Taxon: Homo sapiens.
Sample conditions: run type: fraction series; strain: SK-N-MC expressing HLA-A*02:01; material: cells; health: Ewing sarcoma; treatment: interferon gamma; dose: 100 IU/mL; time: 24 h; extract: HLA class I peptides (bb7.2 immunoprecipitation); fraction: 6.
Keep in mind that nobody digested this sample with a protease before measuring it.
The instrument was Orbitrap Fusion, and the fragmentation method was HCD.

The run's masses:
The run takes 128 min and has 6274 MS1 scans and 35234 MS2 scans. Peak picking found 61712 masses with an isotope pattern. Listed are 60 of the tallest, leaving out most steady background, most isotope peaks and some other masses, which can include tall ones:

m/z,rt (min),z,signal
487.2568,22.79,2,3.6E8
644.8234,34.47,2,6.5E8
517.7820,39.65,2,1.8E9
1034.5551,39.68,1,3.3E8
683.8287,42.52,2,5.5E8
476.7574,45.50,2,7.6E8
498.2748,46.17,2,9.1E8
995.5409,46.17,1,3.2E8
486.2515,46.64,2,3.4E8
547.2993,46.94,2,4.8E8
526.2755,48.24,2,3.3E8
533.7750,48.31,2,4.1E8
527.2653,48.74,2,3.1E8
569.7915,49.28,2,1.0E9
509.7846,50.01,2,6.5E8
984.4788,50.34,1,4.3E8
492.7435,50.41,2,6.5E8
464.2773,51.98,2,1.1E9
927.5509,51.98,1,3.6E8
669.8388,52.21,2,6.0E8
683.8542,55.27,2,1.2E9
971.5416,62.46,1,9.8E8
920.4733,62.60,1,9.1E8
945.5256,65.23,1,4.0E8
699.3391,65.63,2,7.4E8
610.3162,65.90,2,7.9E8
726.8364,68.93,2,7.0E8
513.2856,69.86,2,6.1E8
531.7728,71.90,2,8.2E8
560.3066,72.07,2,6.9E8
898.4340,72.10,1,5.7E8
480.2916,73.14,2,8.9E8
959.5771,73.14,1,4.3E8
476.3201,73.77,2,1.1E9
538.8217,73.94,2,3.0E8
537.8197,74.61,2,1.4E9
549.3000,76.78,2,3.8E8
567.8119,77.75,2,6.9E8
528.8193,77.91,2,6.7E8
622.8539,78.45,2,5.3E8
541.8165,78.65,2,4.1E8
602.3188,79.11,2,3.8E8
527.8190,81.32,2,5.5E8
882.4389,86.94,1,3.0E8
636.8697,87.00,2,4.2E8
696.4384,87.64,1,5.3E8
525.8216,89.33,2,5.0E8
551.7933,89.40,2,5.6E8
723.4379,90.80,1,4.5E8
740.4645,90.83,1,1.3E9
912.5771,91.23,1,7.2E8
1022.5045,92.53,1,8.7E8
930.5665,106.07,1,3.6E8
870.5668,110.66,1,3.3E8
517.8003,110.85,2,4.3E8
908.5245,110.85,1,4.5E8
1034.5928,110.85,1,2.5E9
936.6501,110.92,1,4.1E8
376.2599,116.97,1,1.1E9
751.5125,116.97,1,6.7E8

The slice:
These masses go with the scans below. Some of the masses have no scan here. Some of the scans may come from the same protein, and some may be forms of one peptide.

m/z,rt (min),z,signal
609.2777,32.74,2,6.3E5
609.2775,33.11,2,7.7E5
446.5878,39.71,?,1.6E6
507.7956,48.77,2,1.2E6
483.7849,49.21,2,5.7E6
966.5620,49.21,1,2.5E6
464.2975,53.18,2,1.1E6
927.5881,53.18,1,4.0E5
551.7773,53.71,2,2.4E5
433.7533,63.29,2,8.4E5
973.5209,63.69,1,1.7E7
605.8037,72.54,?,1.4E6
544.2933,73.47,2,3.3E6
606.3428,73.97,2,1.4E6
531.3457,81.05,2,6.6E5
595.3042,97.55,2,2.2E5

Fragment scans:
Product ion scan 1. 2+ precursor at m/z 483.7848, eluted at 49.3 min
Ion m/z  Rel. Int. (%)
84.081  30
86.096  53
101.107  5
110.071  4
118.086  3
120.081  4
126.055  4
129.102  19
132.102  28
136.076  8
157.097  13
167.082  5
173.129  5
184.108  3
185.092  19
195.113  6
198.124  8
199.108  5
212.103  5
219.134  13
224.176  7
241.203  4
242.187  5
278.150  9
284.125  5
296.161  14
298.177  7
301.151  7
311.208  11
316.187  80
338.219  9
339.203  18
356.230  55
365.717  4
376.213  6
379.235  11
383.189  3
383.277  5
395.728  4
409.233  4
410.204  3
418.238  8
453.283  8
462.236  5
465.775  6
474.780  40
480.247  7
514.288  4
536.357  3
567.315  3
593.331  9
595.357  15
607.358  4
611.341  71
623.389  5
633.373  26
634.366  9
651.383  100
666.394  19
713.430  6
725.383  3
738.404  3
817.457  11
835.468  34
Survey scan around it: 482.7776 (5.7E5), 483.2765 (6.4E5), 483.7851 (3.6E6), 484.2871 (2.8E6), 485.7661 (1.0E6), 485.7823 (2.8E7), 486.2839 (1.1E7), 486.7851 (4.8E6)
Proposed peptide: KLNPPTPSI
Conf.: near certain
What each peak is: 84.08 [immonium K-NH3], 86.10 [immonium L/I], 101.11 [a1], 132.10 [y1], 157.10 [PS-CO internal], 167.08 [PS-H2O internal], 184.11 [NP-CO internal], 185.09 [PS internal], 195.11 [PP internal], 199.11 [PT internal], 212.10 [NP internal], 219.13 [y2], 224.18 [b2-H2O], 242.19 [b2], 278.15 [PPT-H2O internal], 296.16 [PPT internal], 298.18 [y3-H2O], 316.19 [y3], 338.22 [b3-H2O], 339.20 [b3-NH3], 356.23 [b3], 365.72 [b7-H2O^2+], 409.23 [b8-H2O^2+], 410.20 [NPPT internal], 418.24 [b8^2+], 453.28 [b4], 474.78 [prec-H2O^2+], 480.25 [PPTPS internal], 514.29 [y5], 593.33 [y6-H2O], 611.34 [y6], 623.39 [a6], 633.37 [b6-H2O], 651.38 [b6], 725.38 [y7], 817.46 [b8-H2O], 835.47 [b8]

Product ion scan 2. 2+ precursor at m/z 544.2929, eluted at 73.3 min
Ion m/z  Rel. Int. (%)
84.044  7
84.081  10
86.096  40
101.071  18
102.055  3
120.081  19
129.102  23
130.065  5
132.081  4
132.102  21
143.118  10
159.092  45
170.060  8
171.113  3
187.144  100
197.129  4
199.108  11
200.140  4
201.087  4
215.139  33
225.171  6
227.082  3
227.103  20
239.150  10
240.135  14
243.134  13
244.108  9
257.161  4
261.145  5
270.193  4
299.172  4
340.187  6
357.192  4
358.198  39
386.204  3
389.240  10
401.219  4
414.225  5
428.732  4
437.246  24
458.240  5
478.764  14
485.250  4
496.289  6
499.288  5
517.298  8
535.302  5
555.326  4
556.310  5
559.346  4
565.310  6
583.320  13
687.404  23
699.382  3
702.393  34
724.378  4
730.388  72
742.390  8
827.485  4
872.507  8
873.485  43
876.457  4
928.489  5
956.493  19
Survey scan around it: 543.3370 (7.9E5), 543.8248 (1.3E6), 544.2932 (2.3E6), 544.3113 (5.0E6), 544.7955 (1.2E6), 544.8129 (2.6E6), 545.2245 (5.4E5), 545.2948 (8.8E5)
Proposed peptide: RLPESFPEL
Conf.: near certain
What each peak is: 84.04 [immonium E-H2O], 86.10 [immonium L/I], 102.06 [immonium E], 120.08 [immonium F], 132.10 [y1], 240.14 [b4-NH3^2+], 243.13 [y2-H2O], 261.15 [y2], 270.19 [b2], 340.19 [y3-H2O], 358.20 [y3], 414.23 [b7^2+], 496.29 [b4], 555.33 [a5], 565.31 [b5-H2O], 583.32 [b5], 702.39 [a6], 730.39 [b6], 928.49 [a8], 956.49 [b8]
Likely co-fragmented peptide: TLWGIQKEL (2+, m/z 544.31): 215.14 [b2], 389.24 [y3], 401.22 [b3], 458.24 [b4], 517.30 [y4], 687.40 [y6], 699.38 [b6], 873.49 [y7]

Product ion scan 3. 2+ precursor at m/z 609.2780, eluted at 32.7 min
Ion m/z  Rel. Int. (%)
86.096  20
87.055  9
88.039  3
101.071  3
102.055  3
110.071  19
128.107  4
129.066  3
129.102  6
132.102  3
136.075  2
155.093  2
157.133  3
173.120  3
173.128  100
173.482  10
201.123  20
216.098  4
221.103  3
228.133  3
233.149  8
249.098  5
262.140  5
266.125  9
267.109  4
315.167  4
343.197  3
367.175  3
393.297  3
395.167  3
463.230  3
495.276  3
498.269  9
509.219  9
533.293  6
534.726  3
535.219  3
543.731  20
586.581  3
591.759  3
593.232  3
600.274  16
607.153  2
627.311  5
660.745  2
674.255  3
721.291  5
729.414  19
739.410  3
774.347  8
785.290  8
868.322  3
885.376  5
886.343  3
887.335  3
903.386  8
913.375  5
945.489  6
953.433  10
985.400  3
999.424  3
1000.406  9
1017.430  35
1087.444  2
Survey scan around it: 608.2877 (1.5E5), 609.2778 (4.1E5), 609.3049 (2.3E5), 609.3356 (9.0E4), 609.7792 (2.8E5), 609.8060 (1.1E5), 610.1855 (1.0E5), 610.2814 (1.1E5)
Proposed peptide: SLNEM[Oxidation]EHQTL
Conf.: near certain
What each peak is: 86.10 [immonium L/I], 87.06 [immonium N], 101.07 [immonium Q], 102.06 [immonium E], 110.07 [immonium H], 132.10 [y1], 173.13 [a2], 201.12 [b2], 228.13 [LN internal], 233.15 [y2], 249.10 [EH-H2O internal], 266.13 [HQ internal], 267.11 [EH internal], 315.17 [b3], 343.20 [y3-H2O], 367.18 [HQT internal], 395.17 [EHQ internal], 498.27 [y4], 509.22 [y8^2+], 534.73 [b9-H2O^2+], 535.22 [b9-NH3^2+], 543.73 [b9^2+], 600.27 [prec-H2O^2+], 627.31 [y5], 774.35 [y6], 885.38 [y7-H2O], 903.39 [y7], 953.43 [y8-CH4SO], 985.40 [b8], 999.42 [y8-H2O], 1000.41 [y8-NH3], 1017.43 [y8]

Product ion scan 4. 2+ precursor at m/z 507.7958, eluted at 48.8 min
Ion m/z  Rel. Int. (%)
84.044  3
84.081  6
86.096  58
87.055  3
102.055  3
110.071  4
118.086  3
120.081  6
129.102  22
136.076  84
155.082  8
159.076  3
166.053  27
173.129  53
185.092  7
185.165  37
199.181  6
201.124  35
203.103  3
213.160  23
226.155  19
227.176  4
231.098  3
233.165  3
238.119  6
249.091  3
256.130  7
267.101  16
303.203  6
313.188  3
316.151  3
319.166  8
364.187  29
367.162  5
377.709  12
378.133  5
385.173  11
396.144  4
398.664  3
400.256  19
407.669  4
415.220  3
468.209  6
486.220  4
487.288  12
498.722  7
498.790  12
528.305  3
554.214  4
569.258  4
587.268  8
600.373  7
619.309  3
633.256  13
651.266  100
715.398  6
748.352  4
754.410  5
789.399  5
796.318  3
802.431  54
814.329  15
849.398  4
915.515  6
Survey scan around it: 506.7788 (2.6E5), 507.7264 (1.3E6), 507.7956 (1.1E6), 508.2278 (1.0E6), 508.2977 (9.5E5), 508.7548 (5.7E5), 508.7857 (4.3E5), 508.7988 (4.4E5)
Proposed peptide: VLSDISPKGV
Conf.: near certain
What each peak is: 84.08 [immonium K-NH3], 86.10 [immonium L/I], 118.09 [y1], 185.17 [a2], 213.16 [b2], 303.20 [y3], 313.19 [SPK internal], 316.15 [LSD internal], 400.26 [y4], 415.22 [b4], 487.29 [y5], 498.79 [prec-H2O^2+], 528.31 [b5], 600.37 [y6], 715.40 [y7], 802.43 [y8], 915.52 [y9]

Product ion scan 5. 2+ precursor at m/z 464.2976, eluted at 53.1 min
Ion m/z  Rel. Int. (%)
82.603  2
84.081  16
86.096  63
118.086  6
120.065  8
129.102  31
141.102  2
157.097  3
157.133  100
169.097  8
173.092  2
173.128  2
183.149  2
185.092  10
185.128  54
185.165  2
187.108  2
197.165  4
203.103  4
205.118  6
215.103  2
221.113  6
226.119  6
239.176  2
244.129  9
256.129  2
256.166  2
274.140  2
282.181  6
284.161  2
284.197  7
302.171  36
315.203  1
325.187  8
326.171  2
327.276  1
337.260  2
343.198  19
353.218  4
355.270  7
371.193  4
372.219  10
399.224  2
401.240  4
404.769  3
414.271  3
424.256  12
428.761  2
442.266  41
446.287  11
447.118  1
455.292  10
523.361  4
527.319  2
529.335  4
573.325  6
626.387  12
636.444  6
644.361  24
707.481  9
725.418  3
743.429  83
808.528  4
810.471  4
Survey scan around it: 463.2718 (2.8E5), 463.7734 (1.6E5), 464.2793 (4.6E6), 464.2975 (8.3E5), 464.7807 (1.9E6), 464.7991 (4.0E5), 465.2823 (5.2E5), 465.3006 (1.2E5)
Proposed peptide: KIIPAIATT
Conf.: near certain
What each peak is: 84.08 [immonium K-NH3], 86.10 [immonium L/I], 120.07 [y1], 203.10 [y2-H2O], 221.11 [y2], 274.14 [y3-H2O], 327.28 [a3], 337.26 [b3-H2O], 355.27 [b3], 404.77 [b8^2+], 455.29 [prec-H2O^2+], 523.36 [b5], 573.33 [y6], 636.44 [b6], 707.48 [b7], 808.53 [b8]
Likely co-fragmented peptide: AIVDKVPSV (2+, m/z 464.28): 118.09 [y1], 185.13 [b2], 205.12 [y2], 284.20 [b3], 302.17 [y3], 399.22 [b4], 401.24 [y4], 527.32 [b5], 529.34 [y5], 626.39 [b6], 644.36 [y6], 743.43 [y7], 810.47 [b8]

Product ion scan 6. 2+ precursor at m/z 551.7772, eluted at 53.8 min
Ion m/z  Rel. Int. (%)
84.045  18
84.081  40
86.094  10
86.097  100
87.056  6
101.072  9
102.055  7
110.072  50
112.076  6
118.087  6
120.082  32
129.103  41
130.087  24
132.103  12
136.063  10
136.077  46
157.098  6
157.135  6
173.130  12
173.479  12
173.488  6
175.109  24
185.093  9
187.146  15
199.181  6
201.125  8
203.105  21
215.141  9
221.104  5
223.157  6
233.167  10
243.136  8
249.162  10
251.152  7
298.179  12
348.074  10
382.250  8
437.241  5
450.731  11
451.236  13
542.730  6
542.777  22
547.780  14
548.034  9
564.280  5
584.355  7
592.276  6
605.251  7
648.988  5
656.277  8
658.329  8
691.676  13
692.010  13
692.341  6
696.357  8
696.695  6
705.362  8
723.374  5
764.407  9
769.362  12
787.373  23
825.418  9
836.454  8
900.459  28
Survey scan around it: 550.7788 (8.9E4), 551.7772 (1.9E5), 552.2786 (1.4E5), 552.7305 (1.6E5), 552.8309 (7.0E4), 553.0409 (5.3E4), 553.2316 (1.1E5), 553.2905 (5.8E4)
Proposed peptide: TTIEEM[Oxidation]HLL
Conf.: near certain
What each peak is: 84.05 [immonium E-H2O], 86.10 [immonium L/I], 102.06 [immonium E], 110.07 [immonium H], 132.10 [y1], 175.11 [a2], 185.09 [b2-H2O], 203.11 [b2], 298.18 [b3-H2O], 382.25 [y3], 450.73 [y7^2+], 542.78 [prec-H2O^2+], 658.33 [y5], 723.37 [y6-CH4SO], 769.36 [y6-H2O], 787.37 [y6], 836.45 [y7-CH4SO], 900.46 [y7]

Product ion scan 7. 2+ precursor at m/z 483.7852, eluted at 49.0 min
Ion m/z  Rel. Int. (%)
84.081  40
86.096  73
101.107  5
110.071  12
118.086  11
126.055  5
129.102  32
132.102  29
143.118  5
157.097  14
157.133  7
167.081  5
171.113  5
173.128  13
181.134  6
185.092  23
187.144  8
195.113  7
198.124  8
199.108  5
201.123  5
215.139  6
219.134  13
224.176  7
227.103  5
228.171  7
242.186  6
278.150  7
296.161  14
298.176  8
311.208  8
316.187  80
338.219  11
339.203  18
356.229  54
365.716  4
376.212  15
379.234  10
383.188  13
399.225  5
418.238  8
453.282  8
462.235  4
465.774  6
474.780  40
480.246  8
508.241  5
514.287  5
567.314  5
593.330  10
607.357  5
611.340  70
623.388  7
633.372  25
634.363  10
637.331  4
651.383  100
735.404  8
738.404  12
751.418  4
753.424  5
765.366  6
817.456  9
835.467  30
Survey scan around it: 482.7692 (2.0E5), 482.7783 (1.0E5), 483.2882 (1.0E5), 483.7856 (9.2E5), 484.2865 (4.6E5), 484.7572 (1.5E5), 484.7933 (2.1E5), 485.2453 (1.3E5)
The same precursor as scan 1 and at about the same time. Shared peaks include scan 1's b6, b8, b8^2+, y1, y2, y3, y5 and y6.
Proposed peptide: KLNPPTPSI
Conf.: near certain
What each peak is: 84.08 [immonium K-NH3], 86.10 [immonium L/I], 101.11 [a1], 132.10 [y1], 157.10 [PS-CO internal], 167.08 [PS-H2O internal], 171.11 [PT-CO internal], 185.09 [PS internal], 195.11 [PP internal], 199.11 [PT internal], 201.12 [y2-H2O], 219.13 [y2], 224.18 [b2-H2O], 242.19 [b2], 278.15 [PPT-H2O internal], 296.16 [PPT internal], 298.18 [y3-H2O], 316.19 [y3], 338.22 [b3-H2O], 339.20 [b3-NH3], 356.23 [b3], 365.72 [b7-H2O^2+], 399.23 [y4-H2O], 418.24 [b8^2+], 453.28 [b4], 474.78 [prec-H2O^2+], 480.25 [PPTPS internal], 514.29 [y5], 593.33 [y6-H2O], 611.34 [y6], 623.39 [a6], 633.37 [b6-H2O], 651.38 [b6], 817.46 [b8-H2O], 835.47 [b8]

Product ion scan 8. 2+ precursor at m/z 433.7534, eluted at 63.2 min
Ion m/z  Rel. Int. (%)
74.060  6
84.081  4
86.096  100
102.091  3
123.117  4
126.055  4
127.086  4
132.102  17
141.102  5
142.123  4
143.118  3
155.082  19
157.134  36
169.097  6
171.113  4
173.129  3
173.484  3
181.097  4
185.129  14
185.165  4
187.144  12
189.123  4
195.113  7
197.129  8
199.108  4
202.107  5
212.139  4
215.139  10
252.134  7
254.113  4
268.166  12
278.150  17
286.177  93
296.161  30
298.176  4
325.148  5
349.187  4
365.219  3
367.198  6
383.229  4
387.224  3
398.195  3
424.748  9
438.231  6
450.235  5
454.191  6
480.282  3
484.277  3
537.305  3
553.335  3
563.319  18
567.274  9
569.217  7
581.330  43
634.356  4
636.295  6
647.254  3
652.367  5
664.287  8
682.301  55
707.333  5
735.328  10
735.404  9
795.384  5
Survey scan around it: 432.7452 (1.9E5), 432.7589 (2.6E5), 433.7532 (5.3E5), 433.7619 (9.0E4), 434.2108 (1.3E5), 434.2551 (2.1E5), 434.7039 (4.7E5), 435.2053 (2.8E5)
Proposed peptide: ITAPPTPGI
Conf.: toss-up
Also possible: LTTAPPPGL (long shot)
What each peak is under the best match: 74.06 [immonium T], 86.10 [immonium L/I], 127.09 [PG-CO internal], 132.10 [y1], 141.10 [AP-CO internal], 155.08 [PG internal], 169.10 [AP internal], 171.11 [y2-H2O], 181.10 [PT-H2O internal], 187.14 [a2], 189.12 [y2], 195.11 [PP internal], 197.13 [b2-H2O], 199.11 [PT internal], 215.14 [b2], 268.17 [b3-H2O], 278.15 [PPT-H2O internal], 286.18 [b3], 296.16 [PPT internal], 365.22 [b4-H2O], 367.20 [TAPP internal], 383.23 [b4], 387.22 [y4], 424.75 [prec-H2O^2+], 450.24 [PPTPG internal], 480.28 [b5], 484.28 [y5], 553.34 [a6], 563.32 [b6-H2O], 581.33 [b6], 634.36 [y7-H2O], 652.37 [y7], 735.40 [b8]

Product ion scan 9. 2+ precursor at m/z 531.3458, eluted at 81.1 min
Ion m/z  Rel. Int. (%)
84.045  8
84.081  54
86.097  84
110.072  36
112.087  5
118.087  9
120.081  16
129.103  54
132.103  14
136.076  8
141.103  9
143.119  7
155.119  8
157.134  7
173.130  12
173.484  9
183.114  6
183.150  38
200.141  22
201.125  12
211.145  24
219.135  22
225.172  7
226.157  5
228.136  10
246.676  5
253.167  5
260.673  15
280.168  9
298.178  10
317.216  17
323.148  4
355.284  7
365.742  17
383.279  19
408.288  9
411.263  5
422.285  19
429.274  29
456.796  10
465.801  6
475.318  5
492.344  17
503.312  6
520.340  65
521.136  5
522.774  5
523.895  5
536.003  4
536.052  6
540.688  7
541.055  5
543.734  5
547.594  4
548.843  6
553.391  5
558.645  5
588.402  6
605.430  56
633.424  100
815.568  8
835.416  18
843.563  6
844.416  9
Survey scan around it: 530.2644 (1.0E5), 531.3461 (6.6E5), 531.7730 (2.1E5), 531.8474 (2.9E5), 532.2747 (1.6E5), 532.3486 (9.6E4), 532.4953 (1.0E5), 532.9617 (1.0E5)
Proposed peptide: RLLHLPLSL
Conf.: near certain
What each peak is: 86.10 [immonium L/I], 110.07 [immonium H], 112.09 [immonium R-NH3], 132.10 [y1], 183.15 [LP-CO internal], 201.13 [y2-H2O], 211.15 [LP internal], 219.14 [y2], 253.17 [b2-NH3], 260.67 [b4^2+], 280.17 [PLS-H2O internal], 298.18 [PLS internal], 317.22 [b5^2+], 355.28 [a3], 365.74 [b6^2+], 383.28 [b3], 411.26 [y4-H2O], 422.29 [b7^2+], 429.27 [y4], 456.80 [b8-H2O^2+], 465.80 [b8^2+], 492.34 [a4], 503.31 [b4-NH3], 520.34 [b4], 605.43 [a5], 633.42 [b5], 815.57 [a7], 843.56 [b7]

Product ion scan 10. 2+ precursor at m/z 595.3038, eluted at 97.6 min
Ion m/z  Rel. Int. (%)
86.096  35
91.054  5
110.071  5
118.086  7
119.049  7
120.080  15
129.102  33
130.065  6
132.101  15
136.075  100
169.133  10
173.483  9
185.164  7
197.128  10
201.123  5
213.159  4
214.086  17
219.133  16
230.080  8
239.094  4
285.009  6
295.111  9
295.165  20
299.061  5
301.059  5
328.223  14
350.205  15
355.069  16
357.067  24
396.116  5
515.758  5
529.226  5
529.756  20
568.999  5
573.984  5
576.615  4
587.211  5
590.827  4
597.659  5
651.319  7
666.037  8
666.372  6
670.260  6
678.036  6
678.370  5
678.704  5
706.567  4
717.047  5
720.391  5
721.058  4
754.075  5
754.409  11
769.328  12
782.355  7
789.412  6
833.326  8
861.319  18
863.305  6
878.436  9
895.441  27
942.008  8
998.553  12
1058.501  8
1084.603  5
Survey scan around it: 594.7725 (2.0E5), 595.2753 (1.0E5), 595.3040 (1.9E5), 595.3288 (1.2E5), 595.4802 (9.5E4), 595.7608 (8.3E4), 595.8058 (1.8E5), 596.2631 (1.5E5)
Proposed peptide: FM[Oxidation]LKDMLYL
Conf.: likely
What each peak is: 86.10 [immonium L/I], 120.08 [immonium F], 132.10 [y1], 136.08 [immonium Y], 295.11 [b2], 295.17 [y2], 529.76 [b8^2+], 651.32 [b5], 782.36 [b6], 895.44 [b7], 1058.50 [b8]

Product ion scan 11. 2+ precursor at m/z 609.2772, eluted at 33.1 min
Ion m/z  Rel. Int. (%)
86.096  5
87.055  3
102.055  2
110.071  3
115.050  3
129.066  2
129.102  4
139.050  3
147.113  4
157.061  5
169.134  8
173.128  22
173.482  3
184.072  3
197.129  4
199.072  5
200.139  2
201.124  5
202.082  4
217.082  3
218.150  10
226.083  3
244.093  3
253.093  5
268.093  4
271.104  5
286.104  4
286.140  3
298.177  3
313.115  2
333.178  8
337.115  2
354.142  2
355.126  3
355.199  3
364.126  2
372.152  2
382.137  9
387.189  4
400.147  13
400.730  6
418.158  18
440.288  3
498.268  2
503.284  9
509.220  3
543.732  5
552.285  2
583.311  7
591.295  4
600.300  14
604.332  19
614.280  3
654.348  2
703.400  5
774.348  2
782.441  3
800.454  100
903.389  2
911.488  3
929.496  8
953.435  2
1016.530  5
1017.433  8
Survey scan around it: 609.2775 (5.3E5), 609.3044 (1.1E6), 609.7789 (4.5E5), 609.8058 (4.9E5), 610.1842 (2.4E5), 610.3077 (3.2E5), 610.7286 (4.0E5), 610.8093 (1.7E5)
The same precursor as scan 3 and at about the same time. Recurring here: scan 3's b2, b9^2+, y4, y6, y7, y8 and y8^2+.
Proposed peptide: SLNEM[Oxidation]EHQTL
Conf.: very likely
What each peak is: 86.10 [immonium L/I], 87.06 [immonium N], 102.06 [immonium E], 110.07 [immonium H], 173.13 [a2], 201.12 [b2], 498.27 [y4], 509.22 [y8^2+], 543.73 [b9^2+], 774.35 [y6], 903.39 [y7], 953.44 [y8-CH4SO], 1017.43 [y8]

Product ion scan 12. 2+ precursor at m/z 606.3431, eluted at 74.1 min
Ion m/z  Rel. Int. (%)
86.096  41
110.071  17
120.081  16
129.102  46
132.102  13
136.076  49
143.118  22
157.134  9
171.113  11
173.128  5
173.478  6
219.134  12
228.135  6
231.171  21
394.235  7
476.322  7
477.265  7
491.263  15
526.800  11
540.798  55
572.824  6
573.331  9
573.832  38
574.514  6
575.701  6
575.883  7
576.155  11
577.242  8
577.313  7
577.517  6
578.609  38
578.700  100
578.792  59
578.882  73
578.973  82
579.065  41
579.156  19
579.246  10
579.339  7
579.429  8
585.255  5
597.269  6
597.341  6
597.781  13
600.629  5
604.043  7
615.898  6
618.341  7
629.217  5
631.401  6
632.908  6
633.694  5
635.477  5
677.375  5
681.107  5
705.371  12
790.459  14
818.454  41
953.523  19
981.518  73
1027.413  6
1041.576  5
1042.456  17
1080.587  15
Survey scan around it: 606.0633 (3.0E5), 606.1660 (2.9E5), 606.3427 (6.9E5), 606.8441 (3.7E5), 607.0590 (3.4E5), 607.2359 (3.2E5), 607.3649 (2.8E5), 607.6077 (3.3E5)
Proposed peptide: GLYSRQLYVL
Conf.: near certain
What each peak is: 86.10 [immonium L/I], 132.10 [y1], 136.08 [immonium Y], 143.12 [a2], 171.11 [b2], 231.17 [y2], 394.24 [y3], 491.26 [b8^2+], 540.80 [b9^2+], 577.31 [b5], 597.34 [prec-H2O^2+], 677.38 [a6], 705.37 [b6], 790.46 [a7], 818.45 [b7], 953.52 [a8], 981.52 [b8], 1041.58 [y8], 1080.59 [b9]

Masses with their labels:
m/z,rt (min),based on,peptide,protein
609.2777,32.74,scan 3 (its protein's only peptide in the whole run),SLNEM[Oxidation]EHQTL,METTL4 (rests on one peptide)
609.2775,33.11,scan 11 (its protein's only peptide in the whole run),SLNEM[Oxidation]EHQTL,METTL4 (rests on one peptide)
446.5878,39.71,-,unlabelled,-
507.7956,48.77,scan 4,VLSDISPKGV,KMT2C
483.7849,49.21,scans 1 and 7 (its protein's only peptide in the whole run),KLNPPTPSI,KDM6A (or a close relative) (rests on one peptide)
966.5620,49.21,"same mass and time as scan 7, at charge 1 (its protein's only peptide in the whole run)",KLNPPTPSI,KDM6A (or a close relative) (rests on one peptide)
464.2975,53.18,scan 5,KIIPAIATT,UBA1 (or a close relative)
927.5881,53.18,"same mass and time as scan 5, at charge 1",KIIPAIATT,UBA1 (or a close relative)
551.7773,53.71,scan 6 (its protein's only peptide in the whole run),TTIEEM[Oxidation]HLL,COG6 (rests on one peptide)
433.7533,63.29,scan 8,ITAPPTPGI (uncertain),"KMT2C, if the peptide is right"
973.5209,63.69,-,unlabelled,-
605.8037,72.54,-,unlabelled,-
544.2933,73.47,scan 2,RLPESFPEL,LRRC1
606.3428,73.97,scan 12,GLYSRQLYVL,UBA1
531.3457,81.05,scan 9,RLLHLPLSL,LRRC1
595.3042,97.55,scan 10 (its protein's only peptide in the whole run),FM[Oxidation]LKDMLYL (uncertain),"TIGD5, if the peptide is right (rests on one peptide)"

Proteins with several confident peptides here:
- Scans 2 and 9: 2 peptides of Leucine-rich repeat-containing protein 1 (LRRC1, Q9BTT6). These scans cover residues 119-127 and 369-377 of its 524 residues.
- Scans 5 and 12: 2 peptides of Ubiquitin-like modifier-activating enzyme 1 (UBA1, P22314). These scans cover residues 53-62 and 889-897 of its 1058 residues. 1 of the peptides could also come from a close relative.